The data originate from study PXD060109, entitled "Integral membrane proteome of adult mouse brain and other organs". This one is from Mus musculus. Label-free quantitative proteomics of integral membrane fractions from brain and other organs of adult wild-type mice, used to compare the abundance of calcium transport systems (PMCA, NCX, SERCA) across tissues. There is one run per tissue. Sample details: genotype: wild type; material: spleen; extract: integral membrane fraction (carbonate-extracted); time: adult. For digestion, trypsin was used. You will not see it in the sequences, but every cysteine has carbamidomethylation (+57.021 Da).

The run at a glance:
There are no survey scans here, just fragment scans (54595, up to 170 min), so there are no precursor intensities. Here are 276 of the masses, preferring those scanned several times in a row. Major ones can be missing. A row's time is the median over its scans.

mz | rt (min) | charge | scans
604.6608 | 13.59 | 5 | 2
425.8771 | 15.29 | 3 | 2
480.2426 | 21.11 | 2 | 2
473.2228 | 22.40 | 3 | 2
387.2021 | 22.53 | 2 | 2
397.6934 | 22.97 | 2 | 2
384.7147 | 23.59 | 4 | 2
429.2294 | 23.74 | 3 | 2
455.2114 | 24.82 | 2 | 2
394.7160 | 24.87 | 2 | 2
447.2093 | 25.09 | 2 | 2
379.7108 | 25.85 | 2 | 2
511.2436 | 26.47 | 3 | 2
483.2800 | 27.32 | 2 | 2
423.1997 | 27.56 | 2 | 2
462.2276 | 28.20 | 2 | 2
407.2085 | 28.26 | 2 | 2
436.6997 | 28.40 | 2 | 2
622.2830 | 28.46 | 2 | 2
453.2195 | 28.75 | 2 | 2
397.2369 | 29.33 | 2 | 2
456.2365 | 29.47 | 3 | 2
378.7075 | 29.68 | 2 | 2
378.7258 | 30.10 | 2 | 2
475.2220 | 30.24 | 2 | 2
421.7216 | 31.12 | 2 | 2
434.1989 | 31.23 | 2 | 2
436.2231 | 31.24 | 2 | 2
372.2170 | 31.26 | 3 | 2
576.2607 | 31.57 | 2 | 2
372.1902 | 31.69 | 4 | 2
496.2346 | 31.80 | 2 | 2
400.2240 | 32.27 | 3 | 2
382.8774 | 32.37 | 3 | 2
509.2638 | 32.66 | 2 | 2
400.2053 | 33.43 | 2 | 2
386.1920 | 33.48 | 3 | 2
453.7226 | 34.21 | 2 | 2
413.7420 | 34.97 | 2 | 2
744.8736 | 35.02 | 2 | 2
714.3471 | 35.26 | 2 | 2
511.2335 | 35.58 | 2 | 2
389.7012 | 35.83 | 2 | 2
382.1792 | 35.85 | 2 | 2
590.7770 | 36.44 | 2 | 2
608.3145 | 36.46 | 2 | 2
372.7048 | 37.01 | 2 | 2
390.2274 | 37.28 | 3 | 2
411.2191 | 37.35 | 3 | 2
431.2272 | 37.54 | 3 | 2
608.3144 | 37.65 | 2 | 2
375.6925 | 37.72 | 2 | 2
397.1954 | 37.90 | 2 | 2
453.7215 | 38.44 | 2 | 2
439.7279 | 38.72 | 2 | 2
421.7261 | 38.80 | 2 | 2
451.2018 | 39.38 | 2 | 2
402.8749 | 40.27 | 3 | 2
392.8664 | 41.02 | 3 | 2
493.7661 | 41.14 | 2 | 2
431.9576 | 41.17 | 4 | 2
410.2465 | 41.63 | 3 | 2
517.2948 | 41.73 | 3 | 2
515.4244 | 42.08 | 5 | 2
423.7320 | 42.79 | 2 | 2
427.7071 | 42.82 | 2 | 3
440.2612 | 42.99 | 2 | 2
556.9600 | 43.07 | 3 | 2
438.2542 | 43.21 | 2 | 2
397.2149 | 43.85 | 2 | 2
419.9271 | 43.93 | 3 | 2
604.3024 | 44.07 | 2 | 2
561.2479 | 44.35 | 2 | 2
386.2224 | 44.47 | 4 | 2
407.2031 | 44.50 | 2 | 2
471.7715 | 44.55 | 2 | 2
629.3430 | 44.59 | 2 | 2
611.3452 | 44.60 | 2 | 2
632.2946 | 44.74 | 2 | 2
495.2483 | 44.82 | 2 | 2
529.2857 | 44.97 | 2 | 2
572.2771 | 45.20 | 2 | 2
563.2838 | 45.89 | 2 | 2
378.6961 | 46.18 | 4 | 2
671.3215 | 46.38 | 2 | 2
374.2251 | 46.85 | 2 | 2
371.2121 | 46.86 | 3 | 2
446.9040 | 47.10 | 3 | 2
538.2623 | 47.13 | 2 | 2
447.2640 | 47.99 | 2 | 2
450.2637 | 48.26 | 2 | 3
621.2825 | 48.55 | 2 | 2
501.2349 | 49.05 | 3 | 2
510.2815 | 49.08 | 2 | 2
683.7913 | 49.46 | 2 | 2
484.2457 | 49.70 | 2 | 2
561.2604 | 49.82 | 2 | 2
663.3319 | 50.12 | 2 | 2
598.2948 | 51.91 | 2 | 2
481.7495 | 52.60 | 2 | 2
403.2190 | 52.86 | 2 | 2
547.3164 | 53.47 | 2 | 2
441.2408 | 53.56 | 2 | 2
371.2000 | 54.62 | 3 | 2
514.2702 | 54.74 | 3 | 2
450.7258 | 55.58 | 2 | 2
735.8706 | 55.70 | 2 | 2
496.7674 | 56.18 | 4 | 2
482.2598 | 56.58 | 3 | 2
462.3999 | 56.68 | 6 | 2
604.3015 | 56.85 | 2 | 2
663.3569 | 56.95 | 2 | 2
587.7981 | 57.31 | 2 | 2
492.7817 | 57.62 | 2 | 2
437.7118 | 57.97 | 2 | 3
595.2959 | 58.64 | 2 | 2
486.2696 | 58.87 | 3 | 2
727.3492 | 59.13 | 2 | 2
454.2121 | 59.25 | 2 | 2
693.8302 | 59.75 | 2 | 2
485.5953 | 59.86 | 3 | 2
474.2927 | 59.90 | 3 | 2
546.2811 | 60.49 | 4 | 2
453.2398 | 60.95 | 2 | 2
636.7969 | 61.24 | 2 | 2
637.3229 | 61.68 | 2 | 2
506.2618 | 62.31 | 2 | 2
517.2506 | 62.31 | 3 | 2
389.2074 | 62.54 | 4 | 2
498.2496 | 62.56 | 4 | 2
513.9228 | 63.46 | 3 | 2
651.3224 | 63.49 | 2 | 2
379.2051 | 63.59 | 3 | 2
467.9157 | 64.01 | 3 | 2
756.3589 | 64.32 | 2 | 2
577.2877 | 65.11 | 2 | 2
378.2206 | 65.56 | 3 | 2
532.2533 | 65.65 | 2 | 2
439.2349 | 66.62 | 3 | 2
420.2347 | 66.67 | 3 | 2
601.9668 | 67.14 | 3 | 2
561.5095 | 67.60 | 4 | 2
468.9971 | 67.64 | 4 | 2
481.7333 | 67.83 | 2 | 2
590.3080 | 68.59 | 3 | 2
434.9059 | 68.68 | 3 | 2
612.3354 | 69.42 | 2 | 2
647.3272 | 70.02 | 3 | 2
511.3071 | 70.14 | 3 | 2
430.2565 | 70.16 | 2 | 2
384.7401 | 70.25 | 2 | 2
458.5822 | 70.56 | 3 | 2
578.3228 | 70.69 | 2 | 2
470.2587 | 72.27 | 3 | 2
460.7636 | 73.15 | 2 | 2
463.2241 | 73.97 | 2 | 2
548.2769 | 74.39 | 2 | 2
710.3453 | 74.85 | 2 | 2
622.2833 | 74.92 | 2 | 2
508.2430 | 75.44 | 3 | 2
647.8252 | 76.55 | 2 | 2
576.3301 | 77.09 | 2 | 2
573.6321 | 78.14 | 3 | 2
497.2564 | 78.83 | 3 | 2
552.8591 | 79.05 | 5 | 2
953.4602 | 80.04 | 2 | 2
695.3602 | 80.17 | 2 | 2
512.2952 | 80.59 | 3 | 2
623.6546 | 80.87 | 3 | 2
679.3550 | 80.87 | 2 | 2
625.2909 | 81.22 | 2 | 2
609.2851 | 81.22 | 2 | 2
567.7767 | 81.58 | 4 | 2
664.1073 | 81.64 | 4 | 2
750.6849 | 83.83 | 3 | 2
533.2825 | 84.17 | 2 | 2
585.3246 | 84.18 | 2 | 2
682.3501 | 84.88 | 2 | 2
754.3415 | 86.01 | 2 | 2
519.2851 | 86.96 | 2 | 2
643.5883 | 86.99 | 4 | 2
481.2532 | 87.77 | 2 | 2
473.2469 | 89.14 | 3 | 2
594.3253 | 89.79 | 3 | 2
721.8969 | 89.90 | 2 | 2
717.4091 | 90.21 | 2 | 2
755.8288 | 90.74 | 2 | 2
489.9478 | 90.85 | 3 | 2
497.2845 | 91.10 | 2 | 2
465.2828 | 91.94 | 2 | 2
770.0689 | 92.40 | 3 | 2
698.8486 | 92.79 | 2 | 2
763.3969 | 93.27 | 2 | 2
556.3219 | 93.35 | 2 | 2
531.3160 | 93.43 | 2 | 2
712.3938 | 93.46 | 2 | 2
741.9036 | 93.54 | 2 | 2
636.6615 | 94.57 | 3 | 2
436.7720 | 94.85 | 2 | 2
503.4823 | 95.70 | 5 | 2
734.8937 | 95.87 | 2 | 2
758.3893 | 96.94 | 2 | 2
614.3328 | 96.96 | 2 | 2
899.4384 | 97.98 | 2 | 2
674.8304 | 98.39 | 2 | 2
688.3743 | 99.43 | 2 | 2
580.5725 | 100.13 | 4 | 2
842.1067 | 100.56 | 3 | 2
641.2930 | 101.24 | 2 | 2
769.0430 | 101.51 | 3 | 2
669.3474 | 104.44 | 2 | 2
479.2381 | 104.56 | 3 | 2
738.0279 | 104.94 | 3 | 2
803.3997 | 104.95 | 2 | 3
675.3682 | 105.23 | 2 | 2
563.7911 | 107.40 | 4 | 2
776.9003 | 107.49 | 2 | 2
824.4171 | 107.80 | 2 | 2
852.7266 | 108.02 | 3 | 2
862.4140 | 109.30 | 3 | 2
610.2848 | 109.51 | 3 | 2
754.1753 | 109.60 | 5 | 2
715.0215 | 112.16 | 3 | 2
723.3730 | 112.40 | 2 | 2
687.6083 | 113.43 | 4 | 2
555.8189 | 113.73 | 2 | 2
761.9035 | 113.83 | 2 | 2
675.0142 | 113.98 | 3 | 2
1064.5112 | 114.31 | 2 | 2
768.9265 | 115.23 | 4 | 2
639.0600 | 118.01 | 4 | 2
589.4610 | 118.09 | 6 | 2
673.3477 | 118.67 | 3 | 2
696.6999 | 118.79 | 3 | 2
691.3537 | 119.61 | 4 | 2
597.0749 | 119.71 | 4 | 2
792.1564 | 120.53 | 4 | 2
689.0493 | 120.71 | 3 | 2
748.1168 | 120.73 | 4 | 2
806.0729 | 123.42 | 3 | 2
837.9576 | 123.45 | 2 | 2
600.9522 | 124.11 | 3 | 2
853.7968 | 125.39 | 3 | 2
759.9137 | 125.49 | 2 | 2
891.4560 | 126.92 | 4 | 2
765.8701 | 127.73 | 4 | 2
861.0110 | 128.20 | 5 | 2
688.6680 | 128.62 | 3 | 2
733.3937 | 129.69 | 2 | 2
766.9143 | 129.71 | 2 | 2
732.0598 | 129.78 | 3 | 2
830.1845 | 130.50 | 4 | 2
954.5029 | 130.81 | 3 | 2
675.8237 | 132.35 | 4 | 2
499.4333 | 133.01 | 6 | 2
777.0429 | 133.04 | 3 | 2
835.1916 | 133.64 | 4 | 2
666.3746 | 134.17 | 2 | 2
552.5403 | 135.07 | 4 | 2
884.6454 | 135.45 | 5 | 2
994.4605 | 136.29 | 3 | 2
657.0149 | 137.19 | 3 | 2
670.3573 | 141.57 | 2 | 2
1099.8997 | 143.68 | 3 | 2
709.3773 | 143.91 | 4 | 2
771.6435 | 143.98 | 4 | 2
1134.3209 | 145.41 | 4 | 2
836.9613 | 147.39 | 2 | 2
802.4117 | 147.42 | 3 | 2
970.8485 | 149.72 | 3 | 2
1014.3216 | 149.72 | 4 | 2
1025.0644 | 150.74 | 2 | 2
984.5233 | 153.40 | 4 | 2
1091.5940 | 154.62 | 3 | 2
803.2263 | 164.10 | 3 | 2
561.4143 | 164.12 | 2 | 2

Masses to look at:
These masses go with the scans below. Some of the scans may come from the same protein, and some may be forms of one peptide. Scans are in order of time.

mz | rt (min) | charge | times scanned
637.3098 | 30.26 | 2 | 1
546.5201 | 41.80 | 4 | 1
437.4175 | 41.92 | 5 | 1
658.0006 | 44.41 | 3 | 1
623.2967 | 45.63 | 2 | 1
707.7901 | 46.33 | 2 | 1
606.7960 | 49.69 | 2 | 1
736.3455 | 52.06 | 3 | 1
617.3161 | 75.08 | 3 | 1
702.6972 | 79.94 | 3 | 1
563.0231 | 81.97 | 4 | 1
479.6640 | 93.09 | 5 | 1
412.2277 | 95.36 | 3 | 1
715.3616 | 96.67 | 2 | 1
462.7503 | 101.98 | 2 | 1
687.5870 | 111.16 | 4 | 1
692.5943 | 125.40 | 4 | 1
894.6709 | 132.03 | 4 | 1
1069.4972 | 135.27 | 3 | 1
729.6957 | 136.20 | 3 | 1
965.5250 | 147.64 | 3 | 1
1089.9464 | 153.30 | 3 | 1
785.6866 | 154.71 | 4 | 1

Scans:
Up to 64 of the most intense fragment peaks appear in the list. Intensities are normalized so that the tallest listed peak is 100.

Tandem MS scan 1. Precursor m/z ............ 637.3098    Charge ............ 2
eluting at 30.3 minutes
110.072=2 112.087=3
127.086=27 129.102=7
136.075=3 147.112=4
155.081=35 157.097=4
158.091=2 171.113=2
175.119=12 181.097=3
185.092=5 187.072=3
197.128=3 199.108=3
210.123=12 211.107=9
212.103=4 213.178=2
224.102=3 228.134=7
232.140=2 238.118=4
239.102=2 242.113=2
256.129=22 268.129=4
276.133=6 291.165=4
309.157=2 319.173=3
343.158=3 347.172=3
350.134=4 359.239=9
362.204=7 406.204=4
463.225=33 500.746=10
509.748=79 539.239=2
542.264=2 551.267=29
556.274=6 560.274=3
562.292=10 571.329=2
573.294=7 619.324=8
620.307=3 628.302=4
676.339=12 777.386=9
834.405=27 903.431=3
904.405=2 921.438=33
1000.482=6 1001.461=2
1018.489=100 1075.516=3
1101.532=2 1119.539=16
Fragment assignments: -
First choice: no reliable match

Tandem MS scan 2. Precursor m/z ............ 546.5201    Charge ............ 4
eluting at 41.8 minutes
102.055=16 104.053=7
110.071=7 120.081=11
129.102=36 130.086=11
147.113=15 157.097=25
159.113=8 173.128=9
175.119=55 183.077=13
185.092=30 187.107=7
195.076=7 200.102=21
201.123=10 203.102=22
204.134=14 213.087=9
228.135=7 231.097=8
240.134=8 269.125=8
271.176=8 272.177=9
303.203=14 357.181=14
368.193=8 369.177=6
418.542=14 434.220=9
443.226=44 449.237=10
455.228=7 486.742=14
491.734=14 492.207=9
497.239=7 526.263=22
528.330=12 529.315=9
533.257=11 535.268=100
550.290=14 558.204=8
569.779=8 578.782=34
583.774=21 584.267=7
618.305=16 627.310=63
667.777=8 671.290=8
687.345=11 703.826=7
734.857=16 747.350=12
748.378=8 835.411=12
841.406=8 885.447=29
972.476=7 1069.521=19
Fragment assignments:
175.12: y_1
449.24: y_3
550.29: y_4
687.35: y_5
885.45: y_7
443.23: y_7(2+)
972.48: y_8
486.74: y_8(2+)
1069.52: y_9
535.27: y_9(2+)
357.18: y_9(3+)
578.78: y_10(2+)
627.31: y_11(2+)
418.54: y_11(3+)
734.86: y_14(2+)
533.26: y_15(3+)
200.10: b_2
434.22: y_7-H2O(2+)
526.26: y_9-H2O(2+)
569.78: y_10-H2O(2+)
618.31: y_11-H2O(2+)
183.08: b_2-NH3
269.13: b_3-H2O
368.19: b_4-H2O
369.18: b_4-NH3
455.23: b_5-H2O
841.41: b_9-H2O
157.10: int PS-CO
159.11: int SV-CO
173.13: int SL-CO
185.09: int PS
187.11: int SV
201.12: int SL
102.06: immonium E
110.07: immonium H
First choice: AQSVSLEGSAPSPSPTHTHHR
Confidence: 99%
Alternatives: none found
Protein: RAS guanyl-releasing protein 2 (Rasgrp2, Q9QUG9)

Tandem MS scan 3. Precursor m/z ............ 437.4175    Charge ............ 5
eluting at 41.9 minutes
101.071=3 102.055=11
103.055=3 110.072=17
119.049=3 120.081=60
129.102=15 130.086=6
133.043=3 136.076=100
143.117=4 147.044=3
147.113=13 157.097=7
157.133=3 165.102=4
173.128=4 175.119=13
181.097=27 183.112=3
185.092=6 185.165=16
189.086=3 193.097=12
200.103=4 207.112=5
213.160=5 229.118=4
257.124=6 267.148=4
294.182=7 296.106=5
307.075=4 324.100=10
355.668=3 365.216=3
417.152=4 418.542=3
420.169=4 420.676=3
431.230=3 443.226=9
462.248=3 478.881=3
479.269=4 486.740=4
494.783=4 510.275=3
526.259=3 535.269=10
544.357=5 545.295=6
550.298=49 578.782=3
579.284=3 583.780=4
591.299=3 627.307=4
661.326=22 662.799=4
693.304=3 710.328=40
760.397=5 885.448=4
The same neutral mass as scan 2, at another charge and at about the same time. Shared peaks include that scan's y_1, y_7, y_7(2+), y_8(2+), y_9(2+), y_10(2+), y_11(2+) and y_11(3+).
Fragment assignments:
175.12: y_1
885.45: y_7
443.23: y_7(2+)
486.74: y_8(2+)
535.27: y_9(2+)
578.78: y_10(2+)
627.31: y_11(2+)
418.54: y_11(3+)
200.10: b_2
526.26: y_9-H2O(2+)
101.07: immonium Q
102.06: immonium E
110.07: immonium H
579.28: y_10(2+) M+1
First choice: AQSVSLEGSAPSPSPTHTHHR
Confidence: 90%
Alternatives: none found
Protein: RAS guanyl-releasing protein 2 (Rasgrp2, Q9QUG9)

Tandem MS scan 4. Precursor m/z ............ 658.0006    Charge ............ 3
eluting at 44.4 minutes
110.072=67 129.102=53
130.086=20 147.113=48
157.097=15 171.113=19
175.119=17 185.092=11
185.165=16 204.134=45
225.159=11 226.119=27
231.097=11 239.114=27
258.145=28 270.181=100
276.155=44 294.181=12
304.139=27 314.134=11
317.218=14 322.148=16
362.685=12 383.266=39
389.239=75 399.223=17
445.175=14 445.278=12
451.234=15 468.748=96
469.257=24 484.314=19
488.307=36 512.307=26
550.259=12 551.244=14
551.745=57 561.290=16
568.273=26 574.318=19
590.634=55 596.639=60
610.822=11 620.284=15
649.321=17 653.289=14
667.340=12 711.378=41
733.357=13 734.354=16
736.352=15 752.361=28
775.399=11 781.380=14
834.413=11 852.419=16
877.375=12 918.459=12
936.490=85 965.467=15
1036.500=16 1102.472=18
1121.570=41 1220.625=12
Fragment assignments:
147.11: y_1
204.13: y_2
317.22: y_3
445.28: y_4
574.32: y_5
711.38: y_6
936.49: y_8
468.75: y_8(2+)
1121.57: y_11
561.29: y_11(2+)
610.82: y_12(2+)
775.40: y_15(2+)
596.64: y_17(3+)
185.09: b_2
322.15: b_3
653.29: b_6
752.36: b_7
965.47: b_10
1036.50: b_11
129.10: y_1-H2O
130.09: y_1-NH3
304.14: b_3-H2O
157.10: a_2
171.11: int IG
226.12: int PQ
231.10: int TE
239.11: int HT
110.07: immonium H
First choice: SPHTTEVVGGAPQHEQIGK
Confidence: 99%
Alternatives: none found
Protein: Integrin alpha-4 (Itga4, Q00651)

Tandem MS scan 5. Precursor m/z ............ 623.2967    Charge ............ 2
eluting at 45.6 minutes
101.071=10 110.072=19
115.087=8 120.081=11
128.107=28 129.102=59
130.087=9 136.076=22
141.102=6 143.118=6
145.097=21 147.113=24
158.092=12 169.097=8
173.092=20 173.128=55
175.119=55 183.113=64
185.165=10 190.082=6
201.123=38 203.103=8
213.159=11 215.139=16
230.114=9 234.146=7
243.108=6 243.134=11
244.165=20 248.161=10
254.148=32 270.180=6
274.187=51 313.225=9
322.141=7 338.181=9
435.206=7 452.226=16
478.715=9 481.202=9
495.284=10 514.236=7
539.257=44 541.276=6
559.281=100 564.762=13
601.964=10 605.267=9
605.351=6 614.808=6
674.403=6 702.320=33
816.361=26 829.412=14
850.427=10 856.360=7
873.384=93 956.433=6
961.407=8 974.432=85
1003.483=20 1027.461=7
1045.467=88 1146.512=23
Fragment assignments:
175.12: y_1
338.18: y_2
452.23: y_3
539.26: y_4
702.32: y_5
816.36: y_6
873.38: y_7
974.43: y_8
1045.47: y_9
1146.51: y_10
201.12: b_2
158.09: y_1-NH3
856.36: y_7-NH3
478.72: y_8-H2O(2+)
1027.46: y_9-H2O
514.24: y_9-H2O(2+)
564.76: y_10-H2O(2+)
183.11: b_2-H2O
254.15: b_3-H2O
173.13: a_2
244.17: a_3
145.10: int TA-CO
173.09: int TA
230.11: int ATG
136.08: immonium Y
First choice: VTATGNYSNYR
Confidence: 99%
Alternatives: none found
Protein: RAS guanyl-releasing protein 2 (Rasgrp2, Q9QUG9)

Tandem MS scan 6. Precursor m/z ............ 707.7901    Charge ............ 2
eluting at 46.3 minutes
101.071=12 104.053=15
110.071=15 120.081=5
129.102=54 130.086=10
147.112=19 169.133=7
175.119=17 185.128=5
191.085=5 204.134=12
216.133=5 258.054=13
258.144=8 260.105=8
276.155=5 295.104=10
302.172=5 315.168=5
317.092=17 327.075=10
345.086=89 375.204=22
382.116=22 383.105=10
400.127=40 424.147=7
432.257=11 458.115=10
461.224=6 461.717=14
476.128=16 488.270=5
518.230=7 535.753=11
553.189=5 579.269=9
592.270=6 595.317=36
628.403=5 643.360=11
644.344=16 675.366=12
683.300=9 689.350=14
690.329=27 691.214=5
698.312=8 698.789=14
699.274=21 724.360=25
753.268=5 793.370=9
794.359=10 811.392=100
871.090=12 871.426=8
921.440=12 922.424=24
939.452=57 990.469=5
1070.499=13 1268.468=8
Fragment assignments:
147.11: y_1
276.16: y_2
432.26: y_3
595.32: y_4
724.36: y_5
811.39: y_6
939.45: y_7
1070.50: y_8
535.75: y_8(2+)
579.27: y_9(2+)
258.05: b_2
345.09: b_3
476.13: b_4
691.21: b_6
1268.47: b_10
129.10: y_1-H2O
130.09: y_1-NH3
258.14: y_2-H2O
793.37: y_6-H2O
794.36: y_6-NH3
921.44: y_7-H2O
922.42: y_7-NH3
461.22: y_7-H2O(2+)
461.72: y_7-NH3(2+)
327.08: b_3-H2O
458.12: b_4-H2O
317.09: a_3
698.79: precursor-H2O(2+)
699.27: precursor-NH3(2+)
260.11: int MQ
101.07: immonium Q
104.05: immonium M
First choice: CN[-17.0265]SMQSEYREK
Confidence: 90%
Alternatives: none found
Protein: Syntaxin-4 (Stx4, P70452)

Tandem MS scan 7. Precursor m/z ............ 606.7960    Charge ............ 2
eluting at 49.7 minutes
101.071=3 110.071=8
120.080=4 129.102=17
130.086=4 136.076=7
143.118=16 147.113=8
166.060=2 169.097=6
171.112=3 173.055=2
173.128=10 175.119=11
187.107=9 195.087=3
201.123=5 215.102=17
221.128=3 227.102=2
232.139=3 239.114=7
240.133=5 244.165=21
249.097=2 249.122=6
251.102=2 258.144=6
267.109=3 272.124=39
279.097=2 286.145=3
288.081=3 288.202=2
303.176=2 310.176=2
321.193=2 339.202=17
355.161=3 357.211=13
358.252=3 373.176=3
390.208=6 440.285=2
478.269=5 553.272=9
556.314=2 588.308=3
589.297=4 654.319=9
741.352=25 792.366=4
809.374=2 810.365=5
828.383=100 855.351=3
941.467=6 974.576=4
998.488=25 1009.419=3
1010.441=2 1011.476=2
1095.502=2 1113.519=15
Fragment assignments:
175.12: y_1
303.18: y_2
390.21: y_3
553.27: y_4
654.32: y_5
741.35: y_6
828.38: y_7
941.47: y_8
998.49: y_9
1113.52: y_10
215.10: b_2
272.12: b_3
810.37: y_7-H2O
1095.50: y_10-H2O
187.11: a_2
143.12: int GI-CO
171.11: int GI
173.06: int DG
173.13: int IS-CO
201.12: int IS
240.13: int GIS-H2O
251.10: int YS
258.14: int GIS
101.07: immonium Q
136.08: immonium Y
First choice: VDGISSTYSQR
Confidence: 99%
Alternatives: none found
Protein: Integrin alpha-4 (Itga4, Q00651)

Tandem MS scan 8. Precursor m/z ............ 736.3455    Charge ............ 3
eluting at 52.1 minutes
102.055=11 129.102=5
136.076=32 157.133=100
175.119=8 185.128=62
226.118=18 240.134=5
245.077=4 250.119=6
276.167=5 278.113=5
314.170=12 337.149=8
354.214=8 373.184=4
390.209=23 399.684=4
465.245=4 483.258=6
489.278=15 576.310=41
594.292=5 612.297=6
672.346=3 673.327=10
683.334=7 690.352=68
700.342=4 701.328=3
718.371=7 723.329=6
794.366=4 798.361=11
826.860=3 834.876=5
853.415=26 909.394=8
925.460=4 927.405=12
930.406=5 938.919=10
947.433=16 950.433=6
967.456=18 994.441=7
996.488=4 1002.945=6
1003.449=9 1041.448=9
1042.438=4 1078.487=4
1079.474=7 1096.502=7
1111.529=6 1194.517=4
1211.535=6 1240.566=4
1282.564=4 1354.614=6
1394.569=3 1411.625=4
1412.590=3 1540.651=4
Fragment assignments:
175.12: y_1
276.17: y_2
390.21: y_3
489.28: y_4
576.31: y_5
690.35: y_6
853.42: y_7
967.46: y_8
1096.50: y_9
1211.54: y_10
1282.56: y_11
1540.65: y_13
834.88: y_14(2+)
947.43: y_16(2+)
185.13: b_2
314.17: b_3
925.46: b_8
1111.53: b_10
1240.57: b_11
1354.61: b_12
373.18: y_3-NH3
672.35: y_6-H2O
673.33: y_6-NH3
950.43: y_8-NH3
1078.49: y_9-H2O
1079.47: y_9-NH3
1394.57: y_12-NH3
938.92: y_16-NH3(2+)
1002.95: y_17-H2O(2+)
1003.45: y_17-NH3(2+)
157.13: a_2
226.12: int PQ
245.08: int DE
250.12: int NY-CO
278.11: int NY
354.21: int PQK
483.26: int EPQK
612.30: int PQKEE
683.33: int PQKEEA
102.06: immonium E
136.08: immonium Y
First choice: AIEPQKEEADENYNSVNTR
Confidence: 99%
Alternatives: none found
Protein: Syntaxin-4 (Stx4, P70452)

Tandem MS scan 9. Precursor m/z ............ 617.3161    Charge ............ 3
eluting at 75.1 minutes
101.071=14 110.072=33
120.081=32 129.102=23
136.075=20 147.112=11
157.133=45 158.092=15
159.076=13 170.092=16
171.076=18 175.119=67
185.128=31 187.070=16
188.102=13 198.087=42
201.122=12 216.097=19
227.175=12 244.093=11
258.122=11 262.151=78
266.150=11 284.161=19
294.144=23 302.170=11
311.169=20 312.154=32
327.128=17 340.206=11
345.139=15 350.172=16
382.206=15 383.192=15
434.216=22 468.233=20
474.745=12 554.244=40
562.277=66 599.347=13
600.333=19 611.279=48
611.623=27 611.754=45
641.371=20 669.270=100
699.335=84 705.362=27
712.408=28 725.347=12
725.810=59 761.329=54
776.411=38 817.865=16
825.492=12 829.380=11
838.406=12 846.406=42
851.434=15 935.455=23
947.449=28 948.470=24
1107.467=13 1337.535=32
Fragment assignments: -
First choice: unassigned

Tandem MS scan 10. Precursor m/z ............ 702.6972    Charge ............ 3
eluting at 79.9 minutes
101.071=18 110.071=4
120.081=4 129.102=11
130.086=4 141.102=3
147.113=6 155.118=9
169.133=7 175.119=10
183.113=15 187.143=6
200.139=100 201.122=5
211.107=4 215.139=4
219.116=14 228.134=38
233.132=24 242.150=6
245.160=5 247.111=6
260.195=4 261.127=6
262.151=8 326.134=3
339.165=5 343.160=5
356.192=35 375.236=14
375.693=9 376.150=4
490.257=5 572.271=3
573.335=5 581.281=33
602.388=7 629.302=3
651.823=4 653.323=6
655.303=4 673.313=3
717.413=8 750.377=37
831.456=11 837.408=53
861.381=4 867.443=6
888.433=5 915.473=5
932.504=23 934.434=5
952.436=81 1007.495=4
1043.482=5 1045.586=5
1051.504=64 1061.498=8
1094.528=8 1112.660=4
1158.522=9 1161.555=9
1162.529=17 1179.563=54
Fragment assignments:
147.11: y_1
260.20: y_2
187.14: y_3(2+)
602.39: y_6
717.41: y_7
831.46: y_8
932.50: y_9
1045.59: y_10
261.13: b_2
861.38: b_8
1061.50: b_10
129.10: y_1-H2O
130.09: y_1-NH3
915.47: y_9-NH3
1043.48: b_10-H2O
629.30: b_12-H2O(2+)
233.13: a_2
101.07: immonium Q
First choice: M[+15.9949]IQDGKGDVTITNDGATILK
Confidence: 90%
Alternatives: none found
Protein: T-complex protein 1 subunit delta (Cct4, P80315)

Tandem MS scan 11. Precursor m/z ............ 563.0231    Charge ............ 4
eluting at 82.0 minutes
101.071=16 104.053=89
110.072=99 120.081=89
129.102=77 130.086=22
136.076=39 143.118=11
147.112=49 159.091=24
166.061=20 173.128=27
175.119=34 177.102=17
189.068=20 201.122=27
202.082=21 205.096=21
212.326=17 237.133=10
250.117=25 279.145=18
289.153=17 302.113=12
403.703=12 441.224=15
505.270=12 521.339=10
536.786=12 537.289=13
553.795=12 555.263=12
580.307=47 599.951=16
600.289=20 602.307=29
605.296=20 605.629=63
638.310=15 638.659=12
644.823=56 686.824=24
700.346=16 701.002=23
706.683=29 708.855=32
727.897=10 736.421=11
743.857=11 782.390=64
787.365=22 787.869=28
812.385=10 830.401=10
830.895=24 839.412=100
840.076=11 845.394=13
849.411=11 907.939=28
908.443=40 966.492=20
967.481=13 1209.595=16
Fragment assignments:
175.12: y_1
602.31: y_5
536.79: y_9(2+)
580.31: y_10(2+)
644.82: y_11(2+)
708.86: y_12(2+)
782.39: y_13(2+)
839.41: y_14(2+)
907.94: y_15(2+)
605.63: y_15(3+)
638.66: y_16(3+)
706.68: y_18(3+)
189.07: b_2
700.35: y_12-NH3(2+)
830.40: y_14-H2O(2+)
830.90: y_14-NH3(2+)
173.13: int SL-CO
177.10: int GF-CO
201.12: int SL
202.08: int SN
205.10: int GF
237.13: int VH
441.22: int GFVH
101.07: immonium Q
104.05: immonium M
110.07: immonium H
120.08: immonium F
537.29: y_9(2+) M+1
908.44: y_15(2+) M+1
First choice: MGFVHNFQESNSLRPVACR
Confidence: 99%
Alternatives: none found
Protein: RAS guanyl-releasing protein 2 (Rasgrp2, Q9QUG9)

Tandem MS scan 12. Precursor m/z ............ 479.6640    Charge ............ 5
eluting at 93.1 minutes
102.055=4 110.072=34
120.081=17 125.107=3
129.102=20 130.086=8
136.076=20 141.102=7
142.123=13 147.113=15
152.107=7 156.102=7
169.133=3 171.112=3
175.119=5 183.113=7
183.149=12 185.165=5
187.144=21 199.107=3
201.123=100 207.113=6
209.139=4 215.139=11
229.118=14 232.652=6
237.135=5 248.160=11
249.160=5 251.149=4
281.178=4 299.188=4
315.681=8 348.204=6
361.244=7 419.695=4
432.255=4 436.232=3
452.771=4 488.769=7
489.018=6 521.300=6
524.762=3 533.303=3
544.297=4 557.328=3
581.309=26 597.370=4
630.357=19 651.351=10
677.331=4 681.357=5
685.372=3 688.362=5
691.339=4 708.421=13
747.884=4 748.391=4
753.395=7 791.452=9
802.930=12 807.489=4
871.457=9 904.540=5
Fragment assignments:
147.11: y_1
248.16: y_2
361.24: y_3
597.37: y_5
299.19: y_5(2+)
791.45: y_7
904.54: y_8
452.77: y_8(2+)
521.30: y_9(2+)
753.40: y_13(2+)
802.93: y_14(2+)
871.46: y_15(2+)
581.31: y_15(3+)
651.35: y_17(3+)
229.12: b_2
129.10: y_1-H2O
130.09: y_1-NH3
201.12: a_2
171.11: int LG
187.14: int LT-CO
199.11: int TP
209.14: int HV-CO
215.14: int LT
237.14: int HV
251.15: int IH
348.20: int PIH
102.06: immonium E
110.07: immonium H
136.08: immonium Y
First choice: DILTPIHVEATYHLGHHVITK
Confidence: 99%
Alternatives: none found
Protein: Integrin alpha-4 (Itga4, Q00651)

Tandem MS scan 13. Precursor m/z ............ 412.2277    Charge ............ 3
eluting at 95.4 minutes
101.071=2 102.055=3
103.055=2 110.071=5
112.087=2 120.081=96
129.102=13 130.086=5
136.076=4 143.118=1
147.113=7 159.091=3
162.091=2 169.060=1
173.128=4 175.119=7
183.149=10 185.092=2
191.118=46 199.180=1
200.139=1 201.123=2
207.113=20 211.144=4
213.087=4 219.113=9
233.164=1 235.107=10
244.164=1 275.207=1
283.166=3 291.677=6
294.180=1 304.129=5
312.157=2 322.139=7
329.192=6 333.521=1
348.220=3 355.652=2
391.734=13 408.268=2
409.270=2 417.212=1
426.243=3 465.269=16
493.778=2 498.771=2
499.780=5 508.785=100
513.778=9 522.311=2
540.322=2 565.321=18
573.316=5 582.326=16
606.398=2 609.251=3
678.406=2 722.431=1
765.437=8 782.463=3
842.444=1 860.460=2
Fragment assignments:
175.12: y_1
329.19: y_3
291.68: y_5(2+)
348.22: y_6(2+)
782.46: y_7
391.73: y_7(2+)
465.27: y_8(2+)
508.79: y_9(2+)
219.11: b_2
565.32: y_5-NH3
283.17: y_5-NH3(2+)
678.41: y_6-NH3
765.44: y_7-NH3
499.78: y_9-H2O(2+)
573.32: y_10-H2O(2+)
191.12: a_2
173.13: int SL-CO
183.15: int LP-CO
201.12: int SL
207.11: int FS-CO
211.14: int LP
235.11: int FS
304.13: int SFS-H2O
322.14: int SFS
112.09: immonium R-NH3
120.08: immonium F
First choice: AFSFSLPRPGR
Confidence: 99%
Alternatives: none found
Protein: RAS guanyl-releasing protein 2 (Rasgrp2, Q9QUG9)

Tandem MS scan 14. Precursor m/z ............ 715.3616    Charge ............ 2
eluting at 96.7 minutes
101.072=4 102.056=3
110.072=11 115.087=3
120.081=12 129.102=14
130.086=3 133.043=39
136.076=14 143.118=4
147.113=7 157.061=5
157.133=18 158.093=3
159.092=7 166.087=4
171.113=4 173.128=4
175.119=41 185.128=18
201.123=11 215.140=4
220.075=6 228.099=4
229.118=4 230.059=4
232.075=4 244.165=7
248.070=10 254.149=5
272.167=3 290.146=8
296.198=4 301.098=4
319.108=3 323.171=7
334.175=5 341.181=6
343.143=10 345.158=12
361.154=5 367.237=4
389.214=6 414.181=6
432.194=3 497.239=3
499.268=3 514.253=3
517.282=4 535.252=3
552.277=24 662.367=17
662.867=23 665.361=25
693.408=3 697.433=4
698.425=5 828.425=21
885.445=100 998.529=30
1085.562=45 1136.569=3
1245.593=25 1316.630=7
Fragment assignments:
175.12: y_1
290.15: y_2
389.21: y_3
552.28: y_4
665.36: y_5
828.43: y_6
885.45: y_7
998.53: y_8
1085.56: y_9
1245.59: y_10
1316.63: y_11
185.13: b_2
345.16: b_3
432.19: b_4
158.09: y_1-NH3
535.25: y_4-NH3
414.18: b_4-H2O
157.13: a_2
143.12: int LG-CO
171.11: int LG
173.13: int SL-CO
201.12: int SL
220.08: int CS-CO
230.06: int CS-H2O
232.08: int AC
248.07: int CS
301.10: int ACS-H2O
319.11: int ACS
334.18: int LGY
343.14: int CSL-H2O
361.15: int CSL
497.24: int GYIY
133.04: immonium C(cam)
136.08: immonium Y
First choice: LACSLGYIYVDR
Confidence: 99%
Alternatives: none found
Protein: Integrin alpha-4 (Itga4, Q00651)

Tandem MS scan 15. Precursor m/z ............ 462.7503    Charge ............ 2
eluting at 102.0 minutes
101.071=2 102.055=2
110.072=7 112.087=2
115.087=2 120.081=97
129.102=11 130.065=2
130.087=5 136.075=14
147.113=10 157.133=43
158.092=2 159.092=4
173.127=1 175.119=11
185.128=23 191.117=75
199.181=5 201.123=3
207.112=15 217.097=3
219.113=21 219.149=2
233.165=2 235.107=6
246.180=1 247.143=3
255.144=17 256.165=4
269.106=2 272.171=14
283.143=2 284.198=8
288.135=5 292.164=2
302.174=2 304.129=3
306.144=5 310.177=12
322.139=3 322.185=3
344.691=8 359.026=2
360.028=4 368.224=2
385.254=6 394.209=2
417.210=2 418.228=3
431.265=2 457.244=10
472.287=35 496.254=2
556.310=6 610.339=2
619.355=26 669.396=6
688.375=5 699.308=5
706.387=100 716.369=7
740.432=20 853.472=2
Compared with scan 13, the neutral mass is about 310.18 Da lighter. Recurring here: that scan's b_2 and y_1. Moved by the same mass: scan 13's y_7 to 472.29 (y_4 here).
Fragment assignments:
175.12: y_1
272.17: y_2
385.25: y_3
472.29: y_4
619.36: y_5
706.39: y_6
219.11: b_2
306.14: b_3
158.09: y_1-NH3
255.14: y_2-NH3
368.22: y_3-NH3
688.38: y_6-H2O
344.69: y_6-H2O(2+)
418.23: y_7-H2O(2+)
288.14: b_3-H2O
191.12: a_2
173.13: int SL-CO
201.12: int SL
207.11: int FS-CO
217.10: int FS-H2O
235.11: int FS
304.13: int SFS-H2O
322.14: int SFS
112.09: immonium R-NH3
120.08: immonium F
First choice: AFSFSLPR
Confidence: 99%
Alternatives: none found
Protein: RAS guanyl-releasing protein 2 (Rasgrp2, Q9QUG9)

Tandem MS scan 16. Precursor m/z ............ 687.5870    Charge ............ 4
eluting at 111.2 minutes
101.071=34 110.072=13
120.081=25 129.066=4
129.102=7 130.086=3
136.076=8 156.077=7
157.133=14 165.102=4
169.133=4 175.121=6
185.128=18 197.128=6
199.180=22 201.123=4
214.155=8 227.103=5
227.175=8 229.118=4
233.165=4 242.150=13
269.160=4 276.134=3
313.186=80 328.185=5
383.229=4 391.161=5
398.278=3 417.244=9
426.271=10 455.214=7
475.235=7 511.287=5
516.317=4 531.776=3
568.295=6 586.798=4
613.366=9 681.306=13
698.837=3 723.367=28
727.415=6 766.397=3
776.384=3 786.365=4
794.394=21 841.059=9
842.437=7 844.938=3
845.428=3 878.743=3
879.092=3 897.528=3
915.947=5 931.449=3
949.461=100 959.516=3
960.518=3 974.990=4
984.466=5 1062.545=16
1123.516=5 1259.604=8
Fragment assignments:
175.12: y_1
417.24: y_3
516.32: y_4
613.37: y_5
727.42: y_6
842.44: y_7
1259.60: y_11
698.84: y_12(2+)
915.95: y_16(2+)
984.47: y_17(2+)
1123.52: y_19(2+)
841.06: y_21(3+)
878.74: y_22(3+)
227.18: b_2
199.18: a_2
391.16: int FQD
101.07: immonium Q
110.07: immonium H
120.08: immonium F
136.08: immonium Y
First choice: ILFQDYHSFVTHGCTVDNPVLER
Confidence: 99%
Alternatives: none found
Protein: RAS guanyl-releasing protein 2 (Rasgrp2, Q9QUG9)
Likely co-fragmented peptide: ALQLPEPDLEIH, 2+, precursor 687.87. Ions: y_1 156.08, b_2 185.13, y_2 269.16, b_3 313.19, b_4 426.27, y_4 511.29, y_6 723.37, y_8 949.46, y_9 1062.55

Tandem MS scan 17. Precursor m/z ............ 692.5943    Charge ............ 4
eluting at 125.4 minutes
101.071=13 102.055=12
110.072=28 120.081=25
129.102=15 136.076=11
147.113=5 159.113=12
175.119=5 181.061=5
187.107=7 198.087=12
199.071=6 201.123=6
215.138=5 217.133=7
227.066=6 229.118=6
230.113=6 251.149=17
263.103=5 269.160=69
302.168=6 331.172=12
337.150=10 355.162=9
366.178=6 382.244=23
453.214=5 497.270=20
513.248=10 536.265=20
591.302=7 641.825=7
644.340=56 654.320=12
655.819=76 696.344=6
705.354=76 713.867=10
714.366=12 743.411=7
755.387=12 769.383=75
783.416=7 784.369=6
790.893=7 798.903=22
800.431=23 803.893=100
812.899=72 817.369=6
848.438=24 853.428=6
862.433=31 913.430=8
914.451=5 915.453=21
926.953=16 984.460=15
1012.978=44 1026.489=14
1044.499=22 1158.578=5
Fragment assignments:
269.16: y_2
382.24: y_3
497.27: y_4
644.34: y_5
743.41: y_6
800.43: y_7
915.45: y_8
1044.50: y_9
331.17: b_3
654.32: b_6
591.30: b_10(2+)
655.82: b_11(2+)
705.35: b_12(2+)
769.38: b_13(2+)
812.90: b_14(2+)
862.43: b_15(2+)
926.95: b_16(2+)
984.46: b_17(2+)
1012.98: b_18(2+)
251.15: y_2-H2O
1026.49: y_9-H2O
696.34: b_12-H2O(2+)
803.89: b_14-H2O(2+)
853.43: b_15-H2O(2+)
159.11: int SV-CO
187.11: int SV
201.12: int EV-CO
229.12: int EV
263.10: int FD
366.18: int DIH
513.25: int FDIH
101.07: immonium Q
102.06: immonium E
110.07: immonium H
120.08: immonium F
First choice: SSRPPEIREEEVQSVEDGVFDIHL
Confidence: 99%
Alternatives: none found
Protein: RAS guanyl-releasing protein 2 (Rasgrp2, Q9QUG9)

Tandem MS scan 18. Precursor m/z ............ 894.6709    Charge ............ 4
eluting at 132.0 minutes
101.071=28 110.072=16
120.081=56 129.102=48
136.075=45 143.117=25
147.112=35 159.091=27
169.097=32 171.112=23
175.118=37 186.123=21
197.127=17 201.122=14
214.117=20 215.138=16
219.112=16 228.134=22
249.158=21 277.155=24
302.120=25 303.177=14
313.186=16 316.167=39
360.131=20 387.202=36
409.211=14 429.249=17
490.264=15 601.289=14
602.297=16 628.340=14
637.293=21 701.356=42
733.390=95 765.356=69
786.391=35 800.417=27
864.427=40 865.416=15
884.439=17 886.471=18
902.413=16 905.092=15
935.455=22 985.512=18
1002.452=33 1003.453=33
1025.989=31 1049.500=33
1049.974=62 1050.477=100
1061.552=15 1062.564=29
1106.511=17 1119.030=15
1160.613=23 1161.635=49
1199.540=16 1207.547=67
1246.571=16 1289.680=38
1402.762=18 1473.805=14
Fragment assignments:
175.12: y_1
637.29: y_5
765.36: y_6
864.43: y_7
935.46: y_8
1049.50: y_9
171.11: b_2
490.26: b_5
1049.97: b_18(2+)
1106.51: b_19(2+)
1207.55: b_21(2+)
701.36: y_6-CH4SO
143.12: a_2
101.07: immonium Q
120.08: immonium F
136.08: immonium Y
1050.48: b_18(2+) M+1
First choice: GLATFCLDKDALRDEYDDLSDLNAVQM[+15.9949]ESVR
Confidence: 90%
Alternatives: none found
Protein: Membrane-associated progesterone receptor component 2 (Pgrmc2, Q80UU9)
Likely co-fragmented peptide: APFALQVNTLPLNFDK, 2+, precursor 894.49. Ions: y_1 147.11, b_2 169.10, b_4 387.20, b_6 628.34, y_6 733.39, y_9 1061.55

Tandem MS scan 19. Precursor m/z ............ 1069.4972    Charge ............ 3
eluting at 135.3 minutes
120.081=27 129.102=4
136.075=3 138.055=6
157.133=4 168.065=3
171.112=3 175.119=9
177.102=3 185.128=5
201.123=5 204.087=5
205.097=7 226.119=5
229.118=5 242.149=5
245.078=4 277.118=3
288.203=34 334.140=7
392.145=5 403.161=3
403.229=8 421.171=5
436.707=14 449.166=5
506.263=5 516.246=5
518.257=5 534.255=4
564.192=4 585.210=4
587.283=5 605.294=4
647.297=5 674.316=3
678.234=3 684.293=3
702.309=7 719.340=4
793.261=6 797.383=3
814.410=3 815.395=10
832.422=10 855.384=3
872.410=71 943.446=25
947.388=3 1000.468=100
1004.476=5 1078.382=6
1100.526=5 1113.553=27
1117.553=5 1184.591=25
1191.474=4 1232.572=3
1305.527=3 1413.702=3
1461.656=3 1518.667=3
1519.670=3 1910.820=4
Fragment assignments:
175.12: y_1
288.20: y_2
403.23: y_3
518.26: y_4
647.30: y_5
872.41: y_7
436.71: y_7(2+)
943.45: y_8
1000.47: y_9
1113.55: y_10
1184.59: y_11
205.10: b_2
334.14: b_3
421.17: b_4
534.26: b_5
605.29: b_6
719.34: b_7
832.42: b_8
1004.48: b_10
1117.55: b_11
1232.57: b_12
1461.66: b_14
1518.67: b_15
855.38: y_7-NH3
403.16: b_4-H2O
516.25: b_5-H2O
587.28: b_6-H2O
702.31: b_7-NH3
814.41: b_8-H2O
815.40: b_8-NH3
1100.53: b_11-NH3
177.10: a_2
506.26: a_5
157.13: int IA-CO
171.11: int LG
185.13: int IA
201.12: int SI
226.12: int PQ
229.12: int DI
242.15: int AIG
245.08: int ED
277.12: int FE
392.15: int FED
449.17: int DGFE
585.21: int PQEDD
120.08: immonium F
1519.67: b_15 M+1
First choice: FGESIANLGDIDNDGFEDIAIGAPQEDDLR
Confidence: 99%
Alternatives: none found
Protein: Integrin alpha-4 (Itga4, Q00651)

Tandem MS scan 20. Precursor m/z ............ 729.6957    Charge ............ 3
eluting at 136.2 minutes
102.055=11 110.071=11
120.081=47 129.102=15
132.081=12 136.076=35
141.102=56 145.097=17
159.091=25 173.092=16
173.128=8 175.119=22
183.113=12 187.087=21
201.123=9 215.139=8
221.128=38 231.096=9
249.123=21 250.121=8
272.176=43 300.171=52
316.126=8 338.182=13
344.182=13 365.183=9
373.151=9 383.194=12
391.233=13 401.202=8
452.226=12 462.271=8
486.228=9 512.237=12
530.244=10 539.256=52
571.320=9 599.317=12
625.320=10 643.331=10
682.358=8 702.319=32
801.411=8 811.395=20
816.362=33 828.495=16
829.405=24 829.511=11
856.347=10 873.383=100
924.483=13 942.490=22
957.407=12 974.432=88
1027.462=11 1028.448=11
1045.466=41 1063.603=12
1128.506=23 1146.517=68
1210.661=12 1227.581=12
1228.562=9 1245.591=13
Against scan 5, this peptide measures about 941.49 Da heavier. Shared peaks include that scan's y_3, y_4, y_5, y_6, y_7, y_8, y_9 and y_10.
Fragment assignments:
175.12: y_1
338.18: y_2
452.23: y_3
539.26: y_4
702.32: y_5
816.36: y_6
873.38: y_7
974.43: y_8
1045.47: y_9
1146.52: y_10
1245.59: y_11
300.17: b_2
599.32: b_5
829.41: b_7
942.49: b_8
957.41: y_8-NH3
1027.46: y_9-H2O
1028.45: y_9-NH3
1128.51: y_10-H2O
1227.58: y_11-H2O
1228.56: y_11-NH3
682.36: b_6-H2O
811.40: b_7-H2O
924.48: b_8-H2O
272.18: a_2
571.32: a_5
801.41: a_7
145.10: int TA-CO
173.09: int TA
173.13: int VT-CO
183.11: int VT-H2O
201.12: int VT
215.14: int LT
231.10: int TE
316.13: int WE
344.18: int LTE
373.15: int WEG
401.20: int EGLT
102.06: immonium E
136.08: immonium Y
159.09: immonium W
First choice: LWEGLTELVTATGNYSNYR
Confidence: 99%
Alternatives: none found
Protein: RAS guanyl-releasing protein 2 (Rasgrp2, Q9QUG9)

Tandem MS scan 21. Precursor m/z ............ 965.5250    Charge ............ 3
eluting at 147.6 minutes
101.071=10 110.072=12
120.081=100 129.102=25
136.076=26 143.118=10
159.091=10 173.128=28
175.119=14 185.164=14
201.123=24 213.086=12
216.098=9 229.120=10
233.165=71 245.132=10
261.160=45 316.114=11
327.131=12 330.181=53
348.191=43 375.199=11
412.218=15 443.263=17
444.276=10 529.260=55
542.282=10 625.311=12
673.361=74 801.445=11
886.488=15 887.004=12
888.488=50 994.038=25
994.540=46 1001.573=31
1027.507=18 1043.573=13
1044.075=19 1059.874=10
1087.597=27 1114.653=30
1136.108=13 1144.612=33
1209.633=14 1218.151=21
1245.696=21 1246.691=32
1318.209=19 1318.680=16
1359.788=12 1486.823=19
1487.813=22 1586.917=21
Fragment assignments:
175.12: y_1
673.36: y_6
888.49: y_8
1001.57: y_9
1114.65: y_10
1245.70: y_11
1486.82: y_13
886.49: y_15(2+)
994.04: y_17(2+)
1043.57: y_18(2+)
261.16: b_2
348.19: b_3
330.18: b_3-H2O
443.26: b_4-H2O
233.17: a_2
173.13: int IS-CO
201.12: int IS
216.10: int SQ
245.13: int LM
375.20: int LFN
101.07: immonium Q
120.08: immonium F
159.09: immonium W
994.54: y_17(2+) M+1
1044.08: y_18(2+) M+1
1246.69: y_11 M+1
First choice: FISLFNSVSQWVQLMILSKPTATQR
Confidence: 99%
Alternatives: none found
Protein: RAS guanyl-releasing protein 2 (Rasgrp2, Q9QUG9)

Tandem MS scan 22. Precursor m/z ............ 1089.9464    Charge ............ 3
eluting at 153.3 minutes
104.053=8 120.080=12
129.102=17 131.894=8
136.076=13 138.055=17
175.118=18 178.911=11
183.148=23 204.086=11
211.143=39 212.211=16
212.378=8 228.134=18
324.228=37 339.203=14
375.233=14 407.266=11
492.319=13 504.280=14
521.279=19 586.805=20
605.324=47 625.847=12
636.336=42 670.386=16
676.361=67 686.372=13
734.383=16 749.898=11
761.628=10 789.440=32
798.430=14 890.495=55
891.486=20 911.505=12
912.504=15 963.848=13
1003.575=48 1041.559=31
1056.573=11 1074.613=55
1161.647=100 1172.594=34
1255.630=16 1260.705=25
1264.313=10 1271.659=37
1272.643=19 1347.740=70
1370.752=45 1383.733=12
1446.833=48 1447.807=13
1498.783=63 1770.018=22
Fragment assignments:
175.12: y_1
375.23: y_3
504.28: y_4
605.32: y_5
676.36: y_6
789.44: y_7
890.50: y_8
1003.58: y_9
1074.61: y_10
1161.65: y_11
1260.71: y_12
1347.74: y_13
1446.83: y_14
1770.02: y_17
670.39: b_7
912.50: b_9
1041.56: b_10
521.28: b_10(2+)
1172.59: b_11
586.81: b_11(2+)
1271.66: b_12
636.34: b_12(2+)
1370.75: b_13
1498.78: b_14
749.90: b_14(2+)
798.43: b_15(2+)
911.51: b_17(2+)
1447.81: y_27-H2O(2+)
339.20: b_4-NH3
183.15: int PL-CO
211.14: int PL
228.13: int NI
324.23: int PLL
104.05: immonium M
First choice: KGGISNILEEMVVQPLLVSVSALTLATETVR
Confidence: 99%
Alternatives: none found
Protein: T-complex protein 1 subunit delta (Cct4, P80315)

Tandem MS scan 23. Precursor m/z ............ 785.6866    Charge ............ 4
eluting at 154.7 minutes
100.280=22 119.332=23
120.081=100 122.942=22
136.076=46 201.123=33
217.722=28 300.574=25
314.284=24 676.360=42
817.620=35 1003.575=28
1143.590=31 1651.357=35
Fragment assignments:
676.36: y_6
1003.58: y_9
1143.59: b_11
First choice: GGISNILEEMVVQPLLVSVSALTLATETVR
Confidence: 60%
Alternatives: none found
Protein: T-complex protein 1 subunit delta (Cct4, P80315), if the peptide is right

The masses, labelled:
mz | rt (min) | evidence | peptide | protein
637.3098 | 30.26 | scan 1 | no label | -
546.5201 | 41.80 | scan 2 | AQSVSLEGSAPSPSPTHTHHR | Rasgrp2
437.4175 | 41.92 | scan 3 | AQSVSLEGSAPSPSPTHTHHR | Rasgrp2
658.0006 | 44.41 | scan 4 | SPHTTEVVGGAPQHEQIGK | Itga4
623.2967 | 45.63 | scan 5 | VTATGNYSNYR | Rasgrp2
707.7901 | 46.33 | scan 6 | CN[-17.0265]SMQSEYREK | Stx4
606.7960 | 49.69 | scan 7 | VDGISSTYSQR | Itga4
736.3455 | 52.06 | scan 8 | AIEPQKEEADENYNSVNTR | Stx4
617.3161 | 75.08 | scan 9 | no label | -
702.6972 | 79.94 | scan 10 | M[+15.9949]IQDGKGDVTITNDGATILK | Cct4
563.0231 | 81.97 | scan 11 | MGFVHNFQESNSLRPVACR | Rasgrp2
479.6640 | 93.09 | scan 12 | DILTPIHVEATYHLGHHVITK | Itga4
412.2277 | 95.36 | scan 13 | AFSFSLPRPGR | Rasgrp2
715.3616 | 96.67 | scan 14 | LACSLGYIYVDR | Itga4
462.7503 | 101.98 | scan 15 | AFSFSLPR | Rasgrp2
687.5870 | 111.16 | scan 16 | ILFQDYHSFVTHGCTVDNPVLER | Rasgrp2
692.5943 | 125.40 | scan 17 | SSRPPEIREEEVQSVEDGVFDIHL | Rasgrp2
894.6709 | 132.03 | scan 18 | GLATFCLDKDALRDEYDDLSDLNAVQM[+15.9949]ESVR | Pgrmc2
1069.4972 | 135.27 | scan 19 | FGESIANLGDIDNDGFEDIAIGAPQEDDLR | Itga4
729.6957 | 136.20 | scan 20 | LWEGLTELVTATGNYSNYR | Rasgrp2
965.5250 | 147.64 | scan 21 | FISLFNSVSQWVQLMILSKPTATQR | Rasgrp2
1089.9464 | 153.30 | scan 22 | KGGISNILEEMVVQPLLVSVSALTLATETVR | Cct4
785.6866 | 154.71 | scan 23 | GGISNILEEMVVQPLLVSVSALTLATETVR (uncertain) | Cct4, if the peptide is right

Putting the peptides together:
- Scans 2, 3, 5, 11, 13, 15, 16, 17, 20 and 21: 9 peptides of RAS guanyl-releasing protein 2 (Rasgrp2, Q9QUG9). These scans cover residues 173-220, 272-290, 495-513, 552-583 and 585-608 of its 608 residues.
- Scans 4, 7, 12, 14 and 19: 5 peptides of Integrin alpha-4 (Itga4, Q00651). These scans cover residues 269-287, 375-404, 414-424, 577-597 and 716-727 of its 1039 residues.
- Scans 6 and 8: 2 peptides of Syntaxin-4 (Stx4, P70452). These scans cover residues 103-121 and 141-151 of its 298 residues.
- Scans 10 and 22: 2 peptides of T-complex protein 1 subunit delta (Cct4, P80315). These scans cover residues 60-79 and 497-527 of its 539 residues. Scan 23 may belong here too.